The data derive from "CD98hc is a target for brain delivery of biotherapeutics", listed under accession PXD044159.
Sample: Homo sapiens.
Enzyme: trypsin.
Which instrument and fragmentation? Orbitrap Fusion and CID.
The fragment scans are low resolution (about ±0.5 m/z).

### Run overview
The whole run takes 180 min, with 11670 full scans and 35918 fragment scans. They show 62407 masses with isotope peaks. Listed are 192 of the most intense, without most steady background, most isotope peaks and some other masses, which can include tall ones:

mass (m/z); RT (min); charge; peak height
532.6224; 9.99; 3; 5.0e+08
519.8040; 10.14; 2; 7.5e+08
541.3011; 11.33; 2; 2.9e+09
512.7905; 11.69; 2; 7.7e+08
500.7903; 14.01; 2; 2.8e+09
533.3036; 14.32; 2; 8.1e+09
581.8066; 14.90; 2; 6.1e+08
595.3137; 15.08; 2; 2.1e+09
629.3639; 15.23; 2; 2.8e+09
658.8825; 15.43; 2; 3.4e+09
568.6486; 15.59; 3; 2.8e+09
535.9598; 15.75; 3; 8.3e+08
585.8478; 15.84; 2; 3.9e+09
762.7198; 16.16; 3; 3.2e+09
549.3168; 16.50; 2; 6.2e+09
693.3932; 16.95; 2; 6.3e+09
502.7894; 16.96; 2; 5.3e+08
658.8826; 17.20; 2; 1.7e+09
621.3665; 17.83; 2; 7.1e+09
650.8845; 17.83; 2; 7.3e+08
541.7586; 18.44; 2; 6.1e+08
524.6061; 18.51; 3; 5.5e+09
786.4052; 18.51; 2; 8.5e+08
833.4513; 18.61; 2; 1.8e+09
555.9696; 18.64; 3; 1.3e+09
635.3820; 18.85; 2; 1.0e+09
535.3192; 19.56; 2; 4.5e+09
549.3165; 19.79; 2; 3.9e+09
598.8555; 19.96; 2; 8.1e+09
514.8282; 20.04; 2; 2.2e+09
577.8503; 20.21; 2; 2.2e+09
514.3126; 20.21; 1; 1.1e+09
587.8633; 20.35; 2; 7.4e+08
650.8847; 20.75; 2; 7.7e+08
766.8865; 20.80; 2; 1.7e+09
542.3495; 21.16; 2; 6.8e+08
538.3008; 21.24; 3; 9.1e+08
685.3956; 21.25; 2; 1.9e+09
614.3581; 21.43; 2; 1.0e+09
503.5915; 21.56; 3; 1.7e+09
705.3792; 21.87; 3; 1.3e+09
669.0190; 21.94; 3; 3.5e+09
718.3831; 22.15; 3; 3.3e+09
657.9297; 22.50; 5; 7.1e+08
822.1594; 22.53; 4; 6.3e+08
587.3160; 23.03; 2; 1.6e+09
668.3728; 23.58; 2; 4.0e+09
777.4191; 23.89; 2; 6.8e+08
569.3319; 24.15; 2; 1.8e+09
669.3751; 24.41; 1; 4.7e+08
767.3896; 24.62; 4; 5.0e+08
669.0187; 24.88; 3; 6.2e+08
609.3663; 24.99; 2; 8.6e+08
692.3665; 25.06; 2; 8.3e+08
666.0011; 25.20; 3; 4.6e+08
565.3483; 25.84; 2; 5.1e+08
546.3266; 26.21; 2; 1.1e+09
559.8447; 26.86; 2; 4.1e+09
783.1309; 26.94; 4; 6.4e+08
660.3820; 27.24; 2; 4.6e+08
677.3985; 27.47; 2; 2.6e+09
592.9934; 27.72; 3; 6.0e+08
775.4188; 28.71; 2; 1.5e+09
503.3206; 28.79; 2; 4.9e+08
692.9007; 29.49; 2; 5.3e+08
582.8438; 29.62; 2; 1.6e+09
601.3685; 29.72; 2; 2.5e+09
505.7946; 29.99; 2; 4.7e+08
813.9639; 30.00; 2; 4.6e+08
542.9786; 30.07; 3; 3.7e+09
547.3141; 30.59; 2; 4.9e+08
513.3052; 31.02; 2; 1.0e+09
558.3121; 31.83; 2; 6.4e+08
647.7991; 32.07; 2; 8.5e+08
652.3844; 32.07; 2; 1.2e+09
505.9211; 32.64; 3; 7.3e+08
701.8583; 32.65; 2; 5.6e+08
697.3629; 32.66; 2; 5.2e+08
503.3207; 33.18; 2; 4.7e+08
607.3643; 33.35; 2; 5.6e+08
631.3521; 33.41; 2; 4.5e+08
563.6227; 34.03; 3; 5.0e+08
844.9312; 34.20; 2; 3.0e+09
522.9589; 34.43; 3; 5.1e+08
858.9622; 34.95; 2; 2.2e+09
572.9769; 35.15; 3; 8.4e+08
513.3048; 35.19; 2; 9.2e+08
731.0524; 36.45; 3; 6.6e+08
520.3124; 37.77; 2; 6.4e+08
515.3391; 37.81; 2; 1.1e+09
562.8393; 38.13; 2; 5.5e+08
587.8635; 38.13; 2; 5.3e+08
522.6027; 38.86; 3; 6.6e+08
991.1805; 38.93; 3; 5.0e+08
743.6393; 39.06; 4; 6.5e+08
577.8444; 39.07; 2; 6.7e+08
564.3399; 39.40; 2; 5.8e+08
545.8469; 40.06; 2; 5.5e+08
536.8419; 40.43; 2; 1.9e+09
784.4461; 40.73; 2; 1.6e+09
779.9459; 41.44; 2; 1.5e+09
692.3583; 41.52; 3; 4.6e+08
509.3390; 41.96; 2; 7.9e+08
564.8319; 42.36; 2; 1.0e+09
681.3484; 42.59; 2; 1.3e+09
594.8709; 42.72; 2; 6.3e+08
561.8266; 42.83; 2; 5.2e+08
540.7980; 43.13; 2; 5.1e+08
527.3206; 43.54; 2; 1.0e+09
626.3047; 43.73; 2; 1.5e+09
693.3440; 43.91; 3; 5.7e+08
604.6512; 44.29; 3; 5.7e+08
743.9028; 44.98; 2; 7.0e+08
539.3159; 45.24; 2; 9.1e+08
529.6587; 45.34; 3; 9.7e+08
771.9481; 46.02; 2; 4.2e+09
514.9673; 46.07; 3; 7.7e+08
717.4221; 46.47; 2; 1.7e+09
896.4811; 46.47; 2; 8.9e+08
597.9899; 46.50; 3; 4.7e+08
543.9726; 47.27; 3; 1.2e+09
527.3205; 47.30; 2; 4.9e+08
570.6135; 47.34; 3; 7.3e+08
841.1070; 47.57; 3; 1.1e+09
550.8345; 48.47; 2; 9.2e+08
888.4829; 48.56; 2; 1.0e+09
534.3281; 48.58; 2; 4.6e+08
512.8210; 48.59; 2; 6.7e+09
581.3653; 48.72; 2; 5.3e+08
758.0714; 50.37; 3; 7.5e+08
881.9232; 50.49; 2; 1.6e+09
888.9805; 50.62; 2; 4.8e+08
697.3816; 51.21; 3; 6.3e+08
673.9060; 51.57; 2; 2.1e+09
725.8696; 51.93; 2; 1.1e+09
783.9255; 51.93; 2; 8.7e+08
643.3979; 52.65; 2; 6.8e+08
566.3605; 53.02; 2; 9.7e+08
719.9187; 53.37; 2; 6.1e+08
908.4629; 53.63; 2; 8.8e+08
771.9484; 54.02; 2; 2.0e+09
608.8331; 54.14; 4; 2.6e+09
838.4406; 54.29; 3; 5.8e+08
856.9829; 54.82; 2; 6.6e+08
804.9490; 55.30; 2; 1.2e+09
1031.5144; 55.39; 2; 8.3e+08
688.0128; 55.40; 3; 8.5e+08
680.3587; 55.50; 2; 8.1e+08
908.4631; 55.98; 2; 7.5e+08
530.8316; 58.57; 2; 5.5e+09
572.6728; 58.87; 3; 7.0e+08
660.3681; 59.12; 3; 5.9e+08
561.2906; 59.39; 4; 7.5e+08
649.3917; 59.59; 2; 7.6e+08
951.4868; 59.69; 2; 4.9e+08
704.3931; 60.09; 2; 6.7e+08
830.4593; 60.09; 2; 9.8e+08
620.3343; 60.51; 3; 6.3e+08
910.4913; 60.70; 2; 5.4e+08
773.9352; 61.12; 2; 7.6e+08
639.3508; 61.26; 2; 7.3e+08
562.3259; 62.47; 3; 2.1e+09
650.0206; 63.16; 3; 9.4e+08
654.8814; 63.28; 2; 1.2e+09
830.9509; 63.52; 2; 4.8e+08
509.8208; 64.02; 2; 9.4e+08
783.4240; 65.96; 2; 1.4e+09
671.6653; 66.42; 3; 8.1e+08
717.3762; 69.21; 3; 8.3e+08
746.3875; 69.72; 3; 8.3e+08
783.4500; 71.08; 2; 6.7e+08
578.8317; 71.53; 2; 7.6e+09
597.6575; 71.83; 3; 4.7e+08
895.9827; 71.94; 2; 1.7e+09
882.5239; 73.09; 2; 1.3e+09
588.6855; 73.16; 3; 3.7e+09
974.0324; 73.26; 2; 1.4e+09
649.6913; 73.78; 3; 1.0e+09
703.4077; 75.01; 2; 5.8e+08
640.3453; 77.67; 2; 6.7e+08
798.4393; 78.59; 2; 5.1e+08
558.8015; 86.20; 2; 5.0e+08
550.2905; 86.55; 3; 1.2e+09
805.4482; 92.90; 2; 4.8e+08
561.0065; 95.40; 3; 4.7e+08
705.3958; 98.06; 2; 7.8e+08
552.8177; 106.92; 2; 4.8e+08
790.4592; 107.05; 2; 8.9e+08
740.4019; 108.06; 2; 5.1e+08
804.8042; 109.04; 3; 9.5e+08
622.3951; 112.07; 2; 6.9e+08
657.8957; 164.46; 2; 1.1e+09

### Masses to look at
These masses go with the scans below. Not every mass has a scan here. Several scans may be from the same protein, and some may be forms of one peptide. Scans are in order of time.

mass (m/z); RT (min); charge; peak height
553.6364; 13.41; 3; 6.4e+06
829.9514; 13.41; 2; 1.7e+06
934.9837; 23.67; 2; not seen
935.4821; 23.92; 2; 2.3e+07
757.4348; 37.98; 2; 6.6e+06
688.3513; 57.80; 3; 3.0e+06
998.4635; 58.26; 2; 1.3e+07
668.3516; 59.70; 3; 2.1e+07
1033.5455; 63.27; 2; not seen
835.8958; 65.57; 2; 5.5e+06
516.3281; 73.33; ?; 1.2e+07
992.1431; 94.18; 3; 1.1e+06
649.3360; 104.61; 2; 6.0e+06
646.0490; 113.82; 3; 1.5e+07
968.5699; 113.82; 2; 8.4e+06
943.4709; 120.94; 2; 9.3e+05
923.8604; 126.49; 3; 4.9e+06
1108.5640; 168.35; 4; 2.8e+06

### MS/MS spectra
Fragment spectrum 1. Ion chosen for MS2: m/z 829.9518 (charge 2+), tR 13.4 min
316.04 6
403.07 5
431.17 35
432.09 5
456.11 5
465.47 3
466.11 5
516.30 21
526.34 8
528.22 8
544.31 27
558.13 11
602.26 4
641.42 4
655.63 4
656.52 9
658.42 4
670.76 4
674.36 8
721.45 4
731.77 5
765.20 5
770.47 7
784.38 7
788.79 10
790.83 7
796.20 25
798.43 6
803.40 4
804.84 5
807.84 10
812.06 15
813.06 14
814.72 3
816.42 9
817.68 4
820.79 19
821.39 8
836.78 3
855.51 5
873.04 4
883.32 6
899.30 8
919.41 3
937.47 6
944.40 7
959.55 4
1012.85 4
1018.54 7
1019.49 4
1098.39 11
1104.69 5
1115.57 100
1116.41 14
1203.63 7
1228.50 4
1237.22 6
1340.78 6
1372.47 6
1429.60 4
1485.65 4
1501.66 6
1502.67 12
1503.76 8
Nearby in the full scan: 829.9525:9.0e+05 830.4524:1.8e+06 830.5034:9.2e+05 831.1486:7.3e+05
Fragment assignments: b3 at 431.17, b3 13C at 432.09, y4 at 456.11, a4 at 516.30, b4-H2O at 526.34, b4 at 544.31, y10^2 at 558.13, b5 at 641.42, y12^2 at 658.42, y7 at 784.38, p-H2O^2 at 820.79, b8-NH3 at 959.55, y9 at 1018.54, y9 13C at 1019.49, b9 at 1104.69, y10 at 1115.57, y10 13C at 1116.41, b10 at 1203.63, b11 at 1340.78
Candidate: [+229.1629]-GGSLPPHTQVHGSR
Estimated probability: 99%
Other possibilities: n/a
From: Basement membrane-specific heparan sulfate proteoglycan core protein (HSPG2, P98160)

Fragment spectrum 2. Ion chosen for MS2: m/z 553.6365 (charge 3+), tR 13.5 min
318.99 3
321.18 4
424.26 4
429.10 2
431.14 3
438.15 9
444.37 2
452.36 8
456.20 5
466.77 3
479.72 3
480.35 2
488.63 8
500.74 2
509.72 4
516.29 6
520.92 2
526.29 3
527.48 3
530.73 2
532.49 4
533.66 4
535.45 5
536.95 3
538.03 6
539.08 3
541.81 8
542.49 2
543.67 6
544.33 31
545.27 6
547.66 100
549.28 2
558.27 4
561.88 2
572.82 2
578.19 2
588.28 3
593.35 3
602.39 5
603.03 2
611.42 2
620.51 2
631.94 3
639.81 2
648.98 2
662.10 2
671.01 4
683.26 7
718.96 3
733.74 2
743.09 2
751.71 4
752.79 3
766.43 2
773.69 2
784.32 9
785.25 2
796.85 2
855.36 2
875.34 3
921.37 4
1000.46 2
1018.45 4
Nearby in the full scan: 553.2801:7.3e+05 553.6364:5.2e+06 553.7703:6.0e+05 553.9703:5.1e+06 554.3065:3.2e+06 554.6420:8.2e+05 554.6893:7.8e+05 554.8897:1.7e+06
Same neutral mass as scan 1, in a different charge state and at about the same time. Shared peaks include scan 1's b3, b4, y4, y7, y9 and y10^2.
Fragment assignments: b3 at 431.14, b7^2 or y4-H2O at 438.15, y8-H2O^2 or y13-H2O^3 at 452.36, y4 at 456.20, y9^2 at 509.72, b4-H2O at 526.29, b4 at 544.33, b4 13C at 545.27, p-H2O^3 at 547.66, y10^2 at 558.27, b10^2 at 602.39, y6 at 683.26, y7 at 784.32, y7 13C at 785.25, b7 at 875.34, y8 at 921.37, y9 at 1018.45
Candidate: [+229.1629]-GGSLPPHTQVHGSR
Estimated probability: 99%
Other possibilities: n/a
From: Basement membrane-specific heparan sulfate proteoglycan core protein (HSPG2, P98160)

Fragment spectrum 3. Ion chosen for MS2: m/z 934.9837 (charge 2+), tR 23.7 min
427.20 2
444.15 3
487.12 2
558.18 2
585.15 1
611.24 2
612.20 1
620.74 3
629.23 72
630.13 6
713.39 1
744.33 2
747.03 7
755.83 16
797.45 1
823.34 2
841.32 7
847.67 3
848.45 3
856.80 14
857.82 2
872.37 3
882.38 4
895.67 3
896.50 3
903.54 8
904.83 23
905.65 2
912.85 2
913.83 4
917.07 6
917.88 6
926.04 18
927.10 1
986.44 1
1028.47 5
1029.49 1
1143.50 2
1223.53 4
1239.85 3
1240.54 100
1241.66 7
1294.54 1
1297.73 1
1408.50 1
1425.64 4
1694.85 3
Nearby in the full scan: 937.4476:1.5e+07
Fragment assignments: y4-NH3 at 427.20, y4 at 444.15, b3 at 558.18, y6-H2O at 611.24, b8^2 at 620.74, y6 at 629.23, y6 13C at 630.13, y13^2 at 755.83, y8-H2O at 823.34, y8 at 841.32, b5 at 872.37, p-H2O^2 at 926.04, b6 at 1028.47, b6 13C at 1029.49, b8-NH3 at 1223.53, b8 at 1240.54, b8 13C at 1241.66, y11-NH3 at 1294.54, b10 at 1425.64, b13 at 1694.85
Candidate: [+229.1629]-EQAWQRPDGQPATR
Estimated probability: 99%
Other possibilities: n/a
From: Basement membrane-specific heparan sulfate proteoglycan core protein (HSPG2, P98160)

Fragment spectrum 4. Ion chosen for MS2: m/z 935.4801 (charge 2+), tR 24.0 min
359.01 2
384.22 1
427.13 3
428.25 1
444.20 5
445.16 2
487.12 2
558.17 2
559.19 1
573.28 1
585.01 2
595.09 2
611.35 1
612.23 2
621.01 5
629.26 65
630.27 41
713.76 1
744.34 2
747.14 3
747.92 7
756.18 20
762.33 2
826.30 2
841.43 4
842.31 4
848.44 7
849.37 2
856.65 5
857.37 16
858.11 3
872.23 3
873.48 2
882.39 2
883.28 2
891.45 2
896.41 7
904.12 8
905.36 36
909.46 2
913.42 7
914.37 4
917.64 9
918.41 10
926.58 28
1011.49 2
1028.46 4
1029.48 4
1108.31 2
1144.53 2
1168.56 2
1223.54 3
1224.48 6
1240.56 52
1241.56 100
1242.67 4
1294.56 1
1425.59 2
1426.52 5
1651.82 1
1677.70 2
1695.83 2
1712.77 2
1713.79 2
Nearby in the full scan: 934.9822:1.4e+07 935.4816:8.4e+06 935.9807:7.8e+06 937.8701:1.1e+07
Fragment assignments: y4-NH3 at 427.13, y4 at 444.20, y6 at 629.26, y13^2 at 756.18, y8 at 841.43, b13^2 at 848.44, p-H2O^2 at 926.58, b6-H2O at 1011.49, b6 at 1029.48, b8-H2O at 1223.54, b8-NH3 at 1224.48, b8 at 1241.56, b8 13C at 1242.67, y11-H2O at 1294.56, b10 at 1426.52, b13 at 1695.83
Candidate: [+229.1629]-EQAWQ[+0.9840]RPDGQPATR
Estimated probability: 40%
Other possibilities: [+229.1629]-EQ[+0.9840]AWQRPDGQPATR (30%); [+229.1629]-EQAWQRPDGQ[+0.9840]PATR (15%); none of these (15%)
From: Basement membrane-specific heparan sulfate proteoglycan core protein (HSPG2, P98160)

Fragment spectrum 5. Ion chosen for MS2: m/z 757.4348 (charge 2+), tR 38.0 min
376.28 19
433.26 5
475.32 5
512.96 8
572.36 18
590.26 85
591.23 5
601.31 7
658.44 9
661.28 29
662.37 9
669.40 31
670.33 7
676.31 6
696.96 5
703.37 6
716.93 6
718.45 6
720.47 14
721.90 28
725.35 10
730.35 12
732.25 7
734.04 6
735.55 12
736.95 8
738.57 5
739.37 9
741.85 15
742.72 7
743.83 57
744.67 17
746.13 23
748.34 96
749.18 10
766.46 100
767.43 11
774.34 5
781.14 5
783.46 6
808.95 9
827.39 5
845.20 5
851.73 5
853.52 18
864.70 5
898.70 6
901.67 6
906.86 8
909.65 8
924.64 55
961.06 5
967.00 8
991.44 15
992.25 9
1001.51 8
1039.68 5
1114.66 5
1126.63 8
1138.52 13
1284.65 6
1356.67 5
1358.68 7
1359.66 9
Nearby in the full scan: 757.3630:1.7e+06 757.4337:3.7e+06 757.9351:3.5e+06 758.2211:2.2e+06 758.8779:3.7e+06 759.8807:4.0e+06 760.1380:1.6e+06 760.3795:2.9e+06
Fragment assignments: y1 at 376.28, y3 at 572.36, b4 at 590.26, b4 13C at 591.23, b5 at 661.28, b5 13C at 662.37, y4 at 669.40, y4 13C at 670.33, b6-H2O at 730.35, y5 at 766.46, y5 13C at 767.43, b7-H2O at 827.39, y6 at 853.52, y7 at 924.64, y9 at 1126.63, b10 at 1138.52
Candidate: [+229.1629]-SASDASPPPVK[+229.1629]
Estimated probability: 99%
Other possibilities: n/a
From: Basement membrane-specific heparan sulfate proteoglycan core protein (HSPG2, P98160)

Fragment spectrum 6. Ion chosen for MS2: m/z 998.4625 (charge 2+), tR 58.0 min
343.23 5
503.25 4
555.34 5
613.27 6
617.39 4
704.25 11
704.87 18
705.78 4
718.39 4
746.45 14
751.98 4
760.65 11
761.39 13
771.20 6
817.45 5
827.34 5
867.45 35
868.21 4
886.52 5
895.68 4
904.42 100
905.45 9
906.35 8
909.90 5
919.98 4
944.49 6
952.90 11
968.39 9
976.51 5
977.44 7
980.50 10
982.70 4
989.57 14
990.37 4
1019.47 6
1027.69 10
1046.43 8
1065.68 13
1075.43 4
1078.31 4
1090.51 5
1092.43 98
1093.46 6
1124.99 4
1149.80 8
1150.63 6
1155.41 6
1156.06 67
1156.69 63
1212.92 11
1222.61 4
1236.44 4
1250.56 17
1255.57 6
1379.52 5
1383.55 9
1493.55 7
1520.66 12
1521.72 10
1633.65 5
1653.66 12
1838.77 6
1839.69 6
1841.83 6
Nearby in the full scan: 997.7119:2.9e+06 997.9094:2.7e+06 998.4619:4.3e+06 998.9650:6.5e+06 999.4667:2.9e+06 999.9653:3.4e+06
Fragment assignments: b1 at 343.23, b2 at 503.25, y5 at 613.27, b3 at 617.39, a4 at 718.39, b4 at 746.45, b12^2 at 817.45, y14^2 at 827.34, y8-H2O at 886.52, y8 at 904.42, y8 13C at 905.45, b5 at 906.35, b6 at 977.44, p-H2O^2 at 989.57, y9 at 1019.47, b7-NH3 at 1075.43, y10 at 1090.51, b7 at 1092.43, b7 13C at 1093.46, b9 at 1236.44, y11 at 1250.56, y12 at 1379.52, b10 at 1383.55, y13 at 1493.55, b11 at 1520.66, b11 13C at 1521.72, b12 at 1633.65, y14 at 1653.66
Candidate: [+229.1629]-LC[+57.0215]NEC[+57.0215]ADGSFHLSTR
Estimated probability: 99%
Other possibilities: n/a
From: Basement membrane-specific heparan sulfate proteoglycan core protein (HSPG2, P98160)

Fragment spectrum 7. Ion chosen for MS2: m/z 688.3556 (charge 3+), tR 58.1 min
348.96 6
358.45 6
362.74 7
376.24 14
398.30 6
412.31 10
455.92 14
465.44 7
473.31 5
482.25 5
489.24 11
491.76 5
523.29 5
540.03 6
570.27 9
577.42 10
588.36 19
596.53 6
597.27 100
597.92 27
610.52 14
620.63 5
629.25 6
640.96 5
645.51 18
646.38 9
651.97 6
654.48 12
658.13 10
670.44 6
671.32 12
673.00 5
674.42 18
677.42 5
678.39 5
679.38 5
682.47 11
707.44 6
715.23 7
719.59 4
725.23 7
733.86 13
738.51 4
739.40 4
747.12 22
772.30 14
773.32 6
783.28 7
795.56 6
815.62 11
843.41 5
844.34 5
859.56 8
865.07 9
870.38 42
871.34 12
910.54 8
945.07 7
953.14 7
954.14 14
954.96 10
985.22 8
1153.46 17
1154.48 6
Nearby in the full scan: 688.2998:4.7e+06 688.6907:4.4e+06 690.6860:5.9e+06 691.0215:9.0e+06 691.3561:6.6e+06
Fragment assignments: b4^2 at 362.74, b5^2 at 412.31, b6^2 at 455.92, b8^2 at 540.03, y10^2 at 577.42, b9-H2O^2 at 588.36, b3 at 596.53, y4 at 597.27, b10^2 at 640.96, y12^2 at 670.44, p-H2O^3 at 682.47, b4-NH3 at 707.44, b12^2 at 733.86, y6 at 783.28, b13^2 at 815.62, b14^2 at 865.07, y7 at 870.38, y7 13C at 871.34, b6 at 910.54, b15^2 at 945.07, y8 at 985.22, y10 at 1153.46, y10 13C at 1154.48
Candidate: [+229.1629]-RLPQVSPADSGEYVC[+57.0215]R
Estimated probability: 99%
Other possibilities: n/a
From: Basement membrane-specific heparan sulfate proteoglycan core protein (HSPG2, P98160)

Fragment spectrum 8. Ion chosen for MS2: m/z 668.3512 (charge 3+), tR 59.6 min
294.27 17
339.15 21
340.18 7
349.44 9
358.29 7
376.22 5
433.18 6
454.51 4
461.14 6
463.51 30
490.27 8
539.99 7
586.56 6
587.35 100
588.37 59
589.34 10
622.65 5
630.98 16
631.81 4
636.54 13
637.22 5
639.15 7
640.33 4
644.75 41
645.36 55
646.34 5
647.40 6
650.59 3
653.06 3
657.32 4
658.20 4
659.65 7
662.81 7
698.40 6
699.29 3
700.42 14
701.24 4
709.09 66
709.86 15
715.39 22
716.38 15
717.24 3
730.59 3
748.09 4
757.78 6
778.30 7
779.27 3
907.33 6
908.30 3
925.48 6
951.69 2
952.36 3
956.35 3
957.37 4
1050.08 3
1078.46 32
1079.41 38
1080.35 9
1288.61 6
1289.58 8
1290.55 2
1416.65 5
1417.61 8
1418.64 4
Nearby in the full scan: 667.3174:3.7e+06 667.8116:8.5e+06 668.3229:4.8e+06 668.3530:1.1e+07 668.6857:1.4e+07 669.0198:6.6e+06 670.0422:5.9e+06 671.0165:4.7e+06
Fragment assignments: y4^2 at 294.27, y1 at 376.22, b2 at 461.14, y7^2 at 463.51, y3 at 490.27, y4 at 587.35, b10^2 at 644.75, y5-NH3 at 698.40, y5-NH3 13C at 699.29, b11^2 at 709.09, y5 at 715.39, b5 at 778.30, b5 13C at 779.27, b6 at 907.33, b6 13C at 908.30, y7 at 925.48, b8 at 1078.46, b10 at 1288.61, b11 at 1416.65
Candidate: [+229.1629]-C[+57.0215]APGYEGNPIQPGGK[+229.1629]
Estimated probability: 99%
Other possibilities: n/a
From: Basement membrane-specific heparan sulfate proteoglycan core protein (HSPG2, P98160)

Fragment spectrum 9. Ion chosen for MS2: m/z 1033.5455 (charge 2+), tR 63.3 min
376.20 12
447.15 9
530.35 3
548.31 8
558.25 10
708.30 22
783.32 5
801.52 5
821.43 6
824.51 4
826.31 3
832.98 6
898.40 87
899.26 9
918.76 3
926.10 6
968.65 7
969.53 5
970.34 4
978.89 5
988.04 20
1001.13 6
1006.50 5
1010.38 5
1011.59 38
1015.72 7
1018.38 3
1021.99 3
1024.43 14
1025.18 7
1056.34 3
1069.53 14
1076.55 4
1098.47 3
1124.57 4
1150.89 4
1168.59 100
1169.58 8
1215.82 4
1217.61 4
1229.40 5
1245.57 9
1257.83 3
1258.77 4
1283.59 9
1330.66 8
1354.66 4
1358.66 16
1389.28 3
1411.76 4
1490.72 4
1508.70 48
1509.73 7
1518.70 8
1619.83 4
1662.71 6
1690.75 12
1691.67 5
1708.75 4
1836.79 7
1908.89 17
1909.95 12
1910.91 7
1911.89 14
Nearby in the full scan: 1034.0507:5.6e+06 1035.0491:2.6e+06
Fragment assignments: y1 at 376.20, y2 at 447.15, y3 at 548.31, b5 at 558.25, y4 at 708.30, b8 at 783.32, y5 at 821.43, y13^2 at 832.98, b9 at 898.40, b9 13C at 899.26, y15^2 at 926.10, y6 at 968.65, p-H2O^2 at 1024.43, y7 at 1069.53, b11 at 1098.47, y8 at 1168.59, y8 13C at 1169.58, a12 at 1217.61, b12 at 1245.57, y9 at 1283.59, a13 at 1330.66, y10 at 1354.66, b13 at 1358.66, y11 at 1411.76, y12 at 1508.70, y12 13C at 1509.73, b14 at 1518.70, b15 at 1619.83, a16 at 1662.71, b16 at 1690.75, b16 13C at 1691.67
Candidate: SQSVRPGADVTFIC[+57.0215]TAK[+229.1629]
Estimated probability: 99%
Other possibilities: n/a
From: Basement membrane-specific heparan sulfate proteoglycan core protein (HSPG2, P98160)

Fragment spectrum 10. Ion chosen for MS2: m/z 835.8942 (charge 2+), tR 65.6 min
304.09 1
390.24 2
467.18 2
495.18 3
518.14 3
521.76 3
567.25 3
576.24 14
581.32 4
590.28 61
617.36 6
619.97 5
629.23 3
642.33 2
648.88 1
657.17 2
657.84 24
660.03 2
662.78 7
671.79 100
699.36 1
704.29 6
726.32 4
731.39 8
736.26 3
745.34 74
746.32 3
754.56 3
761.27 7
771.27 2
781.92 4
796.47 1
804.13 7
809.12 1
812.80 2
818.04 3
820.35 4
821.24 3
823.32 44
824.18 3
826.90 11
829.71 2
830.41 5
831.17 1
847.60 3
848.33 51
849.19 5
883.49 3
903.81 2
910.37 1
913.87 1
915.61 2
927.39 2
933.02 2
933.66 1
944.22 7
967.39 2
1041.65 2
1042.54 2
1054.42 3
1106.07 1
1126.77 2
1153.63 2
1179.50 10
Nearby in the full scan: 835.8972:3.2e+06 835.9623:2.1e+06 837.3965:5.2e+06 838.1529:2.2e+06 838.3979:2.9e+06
Fragment assignments: b2 at 518.14, b9^2 at 590.28, b3 at 617.36, y4 at 629.23, b10^2 at 671.79, b4 at 704.29, y5 at 726.32, b11^2 at 745.34, b5 at 761.27, a6 at 820.35, y6 at 823.32, y6 13C at 824.18, p-H2O^2 at 826.90, b6-H2O at 830.41, b6 at 848.33, b6 13C at 849.19, b8 at 1042.54, y9 at 1054.42, b9 at 1179.50
Candidate: [+229.1629]-C[+57.0215]QVSGSPPHYFY
Estimated probability: 99%
Other possibilities: n/a
From: Basement membrane-specific heparan sulfate proteoglycan core protein (HSPG2, P98160)

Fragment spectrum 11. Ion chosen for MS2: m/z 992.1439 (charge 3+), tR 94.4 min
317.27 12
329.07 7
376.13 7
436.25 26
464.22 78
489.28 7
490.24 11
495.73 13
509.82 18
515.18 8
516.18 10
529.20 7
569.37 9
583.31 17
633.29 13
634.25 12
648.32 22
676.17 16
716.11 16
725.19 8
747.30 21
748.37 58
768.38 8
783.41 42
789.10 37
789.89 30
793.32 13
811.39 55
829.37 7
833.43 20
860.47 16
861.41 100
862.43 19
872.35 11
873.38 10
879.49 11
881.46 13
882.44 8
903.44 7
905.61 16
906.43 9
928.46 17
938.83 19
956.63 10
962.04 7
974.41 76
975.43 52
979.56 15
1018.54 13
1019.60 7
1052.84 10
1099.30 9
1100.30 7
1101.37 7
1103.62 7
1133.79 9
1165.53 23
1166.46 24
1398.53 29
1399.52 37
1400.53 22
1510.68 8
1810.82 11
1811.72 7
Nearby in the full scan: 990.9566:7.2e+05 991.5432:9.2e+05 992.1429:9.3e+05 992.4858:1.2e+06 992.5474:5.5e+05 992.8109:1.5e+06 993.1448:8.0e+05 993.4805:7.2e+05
Fragment assignments: y3 at 436.25, b7^2 at 509.82, y8^2 at 515.18, b8^2 at 583.31, b11^2 at 725.19, b5 at 768.38, b12^2 at 789.10, y6 at 872.35, b6 at 881.46, b6 13C at 882.44, y16^2 at 905.61, b15^2 at 938.83, b16^2 at 974.41, b7 at 1018.54, b7 13C at 1019.60, y9 at 1099.30, y9 13C at 1100.30, b19^2 at 1133.79, b8 at 1165.53, y12 at 1398.53
Candidate: [+229.1629]-HQGSELHFPSVQPSDAGVYIC[+57.0215]TC[+57.0215]R
Estimated probability: 99%
Other possibilities: n/a
From: Basement membrane-specific heparan sulfate proteoglycan core protein (HSPG2, P98160)

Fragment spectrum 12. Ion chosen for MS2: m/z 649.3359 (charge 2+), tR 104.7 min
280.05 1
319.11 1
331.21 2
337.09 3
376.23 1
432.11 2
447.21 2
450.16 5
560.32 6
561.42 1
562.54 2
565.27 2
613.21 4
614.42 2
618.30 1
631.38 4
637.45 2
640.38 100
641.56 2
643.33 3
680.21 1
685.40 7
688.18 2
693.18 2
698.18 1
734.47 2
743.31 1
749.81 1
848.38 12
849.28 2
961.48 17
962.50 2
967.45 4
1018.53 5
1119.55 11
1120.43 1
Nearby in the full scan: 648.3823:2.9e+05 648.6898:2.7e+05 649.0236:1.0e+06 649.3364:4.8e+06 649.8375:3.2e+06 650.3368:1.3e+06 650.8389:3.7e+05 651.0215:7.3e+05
Fragment assignments: y2 at 280.05, b1 at 331.21, y3 at 337.09, y4-H2O at 432.11, y4 at 450.16, y5 at 613.21, p-H2O^2 at 640.38, b5 at 685.40, b6 at 848.38, b6 13C at 849.28, b7 at 961.48, b7 13C at 962.50, y9 at 967.45, b8 at 1018.53, b9 at 1119.55, b9 13C at 1120.43
Candidate: [+229.1629]-TPSGLYLGTC[+57.0215]
Estimated probability: 99%
Other possibilities: n/a
From: Basement membrane-specific heparan sulfate proteoglycan core protein (HSPG2, P98160)

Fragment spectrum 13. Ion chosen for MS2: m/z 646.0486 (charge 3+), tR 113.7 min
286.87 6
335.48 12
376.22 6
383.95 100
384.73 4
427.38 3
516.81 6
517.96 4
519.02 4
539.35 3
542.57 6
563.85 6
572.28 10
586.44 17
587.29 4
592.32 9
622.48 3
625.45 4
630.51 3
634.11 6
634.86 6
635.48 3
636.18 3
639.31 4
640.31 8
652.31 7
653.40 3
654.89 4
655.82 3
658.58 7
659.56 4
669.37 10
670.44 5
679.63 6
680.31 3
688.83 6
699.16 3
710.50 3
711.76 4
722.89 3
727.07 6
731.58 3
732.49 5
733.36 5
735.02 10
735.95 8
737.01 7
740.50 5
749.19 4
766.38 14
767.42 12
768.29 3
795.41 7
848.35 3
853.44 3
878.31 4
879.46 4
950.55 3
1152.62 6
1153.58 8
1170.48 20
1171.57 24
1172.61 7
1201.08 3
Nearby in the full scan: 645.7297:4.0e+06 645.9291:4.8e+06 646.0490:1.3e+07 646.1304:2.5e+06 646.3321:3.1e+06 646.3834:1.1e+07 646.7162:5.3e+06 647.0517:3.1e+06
Against scan 5, this peptide measures about 422.27 Da heavier. Shared peaks include that scan's y1, y3, y4, y5 and y6.
Fragment assignments: y4^2 at 335.48, y1 at 376.22, y5^2 at 383.95, b5 at 539.35, y9^2 at 563.85, y3 at 572.28, y4 at 669.37, y4 13C at 670.44, y5 at 766.38, y6 at 853.44, b12 at 1170.48
Candidate: IQVVVLSASDASPPPVK[+229.1629]
Estimated probability: 99%
Other possibilities: n/a
From: Basement membrane-specific heparan sulfate proteoglycan core protein (HSPG2, P98160)

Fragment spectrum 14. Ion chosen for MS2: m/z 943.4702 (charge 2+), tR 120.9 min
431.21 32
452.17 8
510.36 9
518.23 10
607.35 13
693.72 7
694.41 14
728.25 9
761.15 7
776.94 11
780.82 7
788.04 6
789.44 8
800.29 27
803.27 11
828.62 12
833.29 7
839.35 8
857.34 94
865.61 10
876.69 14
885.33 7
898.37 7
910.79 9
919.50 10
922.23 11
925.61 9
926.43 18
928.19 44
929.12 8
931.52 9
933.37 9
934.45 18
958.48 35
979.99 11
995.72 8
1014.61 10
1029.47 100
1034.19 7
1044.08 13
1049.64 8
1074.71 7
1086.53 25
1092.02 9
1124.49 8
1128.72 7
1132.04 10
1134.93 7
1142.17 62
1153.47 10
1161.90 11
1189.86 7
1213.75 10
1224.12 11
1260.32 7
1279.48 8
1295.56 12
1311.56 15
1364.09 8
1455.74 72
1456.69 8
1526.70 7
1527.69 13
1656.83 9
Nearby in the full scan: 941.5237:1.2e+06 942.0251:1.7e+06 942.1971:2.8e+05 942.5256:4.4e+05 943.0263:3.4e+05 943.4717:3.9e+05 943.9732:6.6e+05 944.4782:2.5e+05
Fragment assignments: y4 at 431.21, y5 at 518.23, b3 at 607.35, b4 at 694.41, y8 at 800.29, b5-H2O or y9-H2O at 839.35, y9 at 857.34, y10 at 928.19, y10 13C at 929.12, p-H2O^2 at 934.45, b6 at 958.48, y11 or b7 at 1029.47, b8 at 1086.53, y13 at 1279.48, b10 at 1311.56, b12 at 1455.74, b12 13C at 1456.69
Candidate: [+229.1629]-YTLSYTAGPQGSPLSD
Estimated probability: 99%
Other possibilities: n/a
From: Basement membrane-specific heparan sulfate proteoglycan core protein (HSPG2, P98160)

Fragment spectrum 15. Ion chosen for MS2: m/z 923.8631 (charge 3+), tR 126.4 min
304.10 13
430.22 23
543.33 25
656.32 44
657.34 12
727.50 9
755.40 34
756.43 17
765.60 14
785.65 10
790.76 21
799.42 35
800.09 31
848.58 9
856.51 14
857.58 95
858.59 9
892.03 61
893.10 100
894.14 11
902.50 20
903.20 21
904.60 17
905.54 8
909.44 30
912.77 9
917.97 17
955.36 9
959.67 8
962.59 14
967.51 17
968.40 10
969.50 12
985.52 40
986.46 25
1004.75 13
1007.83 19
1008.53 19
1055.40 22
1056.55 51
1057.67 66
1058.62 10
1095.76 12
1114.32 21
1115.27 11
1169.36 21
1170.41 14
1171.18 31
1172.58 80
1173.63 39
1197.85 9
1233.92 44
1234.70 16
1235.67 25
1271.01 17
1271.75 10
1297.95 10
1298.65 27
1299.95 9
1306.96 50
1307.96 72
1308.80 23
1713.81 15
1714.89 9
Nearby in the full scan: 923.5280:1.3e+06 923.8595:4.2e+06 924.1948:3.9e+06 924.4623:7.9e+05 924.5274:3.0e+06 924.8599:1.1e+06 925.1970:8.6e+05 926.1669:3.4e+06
Fragment assignments: y2 at 304.10, b2 at 430.22, b3 at 543.33, b4 at 656.32, b4 13C at 657.34, b5 at 755.40, b5 13C at 756.43, y11^2 at 765.60, b11^2 at 799.42, b6 at 856.51, y13^2 at 857.58, y14^2 at 893.10, b13^2 at 904.60, p-H2O^3 at 917.97, b14^2 at 955.36, b7-H2O at 967.51, b7-H2O 13C at 968.40, b7 at 985.52, b7 13C at 986.46, b15^2 at 1004.75, y16^2 at 1007.83, b16^2 at 1055.40, b8 at 1056.55, y17^2 at 1057.67, b17-H2O^2 at 1095.76, y18^2 at 1114.32, b18^2 at 1169.36, y10 at 1172.58, y10 13C at 1173.63, b19^2 at 1233.92, y20^2 at 1235.67, b20^2 at 1298.65, y13 at 1713.81, y13 13C at 1714.89
Candidate: [+229.1629]-AELLVTEAPSK[+229.1629]PITVTVEEQ[+0.9840]R
Estimated probability: 95%
Other possibilities: n/a
From: Basement membrane-specific heparan sulfate proteoglycan core protein (HSPG2, P98160)

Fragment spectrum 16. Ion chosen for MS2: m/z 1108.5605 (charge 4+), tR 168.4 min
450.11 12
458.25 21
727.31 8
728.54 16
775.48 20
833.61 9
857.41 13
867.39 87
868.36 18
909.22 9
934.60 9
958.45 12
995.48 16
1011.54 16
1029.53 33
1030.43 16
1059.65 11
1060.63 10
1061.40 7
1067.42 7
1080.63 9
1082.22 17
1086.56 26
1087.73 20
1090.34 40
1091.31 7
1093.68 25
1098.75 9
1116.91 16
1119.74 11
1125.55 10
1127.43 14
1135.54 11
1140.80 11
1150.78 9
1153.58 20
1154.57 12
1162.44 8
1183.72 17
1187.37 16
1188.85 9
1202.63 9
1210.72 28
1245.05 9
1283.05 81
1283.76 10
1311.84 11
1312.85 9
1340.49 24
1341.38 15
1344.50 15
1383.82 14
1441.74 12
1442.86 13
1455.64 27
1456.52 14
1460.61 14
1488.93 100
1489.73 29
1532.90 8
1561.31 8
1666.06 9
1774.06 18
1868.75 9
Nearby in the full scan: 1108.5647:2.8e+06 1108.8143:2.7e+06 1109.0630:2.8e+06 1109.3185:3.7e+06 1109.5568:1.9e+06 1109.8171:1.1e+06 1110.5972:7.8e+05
Relative to scan 14, this peptide measures about 2545.29 Da heavier. Recurring here: that scan's b6, b8 and b12.
Fragment assignments: y4 at 458.25, b12^2 at 728.54, b14^2 at 833.61, b5 at 857.41, y8 at 867.39, y8 13C at 868.36, b16^2 at 934.60, b6 at 958.45, y9 at 995.48, b7-H2O at 1011.54, b7 at 1029.53, b7 13C at 1030.43, b8 at 1086.56, b8 13C at 1087.73, b19^2 at 1090.34, y21^2 at 1127.43, y11-H2O at 1135.54, y11 at 1153.58, y11 13C at 1154.57, b9 at 1183.72, b21^2 at 1210.72, y24^2 at 1283.05, y25^2 at 1340.49, y26^2 at 1383.82, b12 at 1455.64, b12 13C at 1456.52, y28^2 at 1488.93, b32-H2O^2 at 1774.06
Candidate: [+229.1629]-YTLSYTAGPQGSPLSDPDVQITGNNIM[+15.9949]LVASQPALQGPER
Estimated probability: 90%
Other possibilities: n/a
From: Basement membrane-specific heparan sulfate proteoglycan core protein (HSPG2, P98160)

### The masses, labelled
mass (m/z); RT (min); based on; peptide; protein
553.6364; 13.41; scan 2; [+229.1629]-GGSLPPHTQVHGSR; HSPG2
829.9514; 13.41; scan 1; [+229.1629]-GGSLPPHTQVHGSR; HSPG2
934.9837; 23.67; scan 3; [+229.1629]-EQAWQRPDGQPATR; HSPG2
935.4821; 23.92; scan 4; [+229.1629]-EQAWQ[+0.9840]RPDGQPATR (site uncertain); HSPG2
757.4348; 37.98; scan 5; [+229.1629]-SASDASPPPVK[+229.1629]; HSPG2
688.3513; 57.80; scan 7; [+229.1629]-RLPQVSPADSGEYVC[+57.0215]R; HSPG2
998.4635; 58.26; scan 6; [+229.1629]-LC[+57.0215]NEC[+57.0215]ADGSFHLSTR; HSPG2
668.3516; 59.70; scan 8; [+229.1629]-C[+57.0215]APGYEGNPIQPGGK[+229.1629]; HSPG2
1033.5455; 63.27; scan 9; SQSVRPGADVTFIC[+57.0215]TAK[+229.1629]; HSPG2
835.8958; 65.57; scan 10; [+229.1629]-C[+57.0215]QVSGSPPHYFY; HSPG2
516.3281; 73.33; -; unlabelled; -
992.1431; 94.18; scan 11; [+229.1629]-HQGSELHFPSVQPSDAGVYIC[+57.0215]TC[+57.0215]R; HSPG2
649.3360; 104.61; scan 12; [+229.1629]-TPSGLYLGTC[+57.0215]; HSPG2
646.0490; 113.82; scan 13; IQVVVLSASDASPPPVK[+229.1629]; HSPG2
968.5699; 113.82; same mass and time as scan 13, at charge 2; IQVVVLSASDASPPPVK[+229.1629]; HSPG2
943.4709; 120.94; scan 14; [+229.1629]-YTLSYTAGPQGSPLSD; HSPG2
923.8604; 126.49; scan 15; [+229.1629]-AELLVTEAPSK[+229.1629]PITVTVEEQ[+0.9840]R; HSPG2
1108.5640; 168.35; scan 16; [+229.1629]-YTLSYTAGPQGSPLSDPDVQITGNNIM[+15.9949]LVASQPALQGPER; HSPG2

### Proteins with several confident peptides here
- Scans 1, 2, 3, 4, 5, 6, 7, 8, 9, 10, 11, 12, 13, 14, 15 and 16: 14 peptides of Basement membrane-specific heparan sulfate proteoglycan core protein (HSPG2, P98160). These scans cover residues 854-868, 902-916, 1061-1074, 1147-1156, 1417-1456, 1698-1709, 1726-1749, 1759-1796, 2038-2054, 2088-2101 and 2103-2118 of its 4391 residues.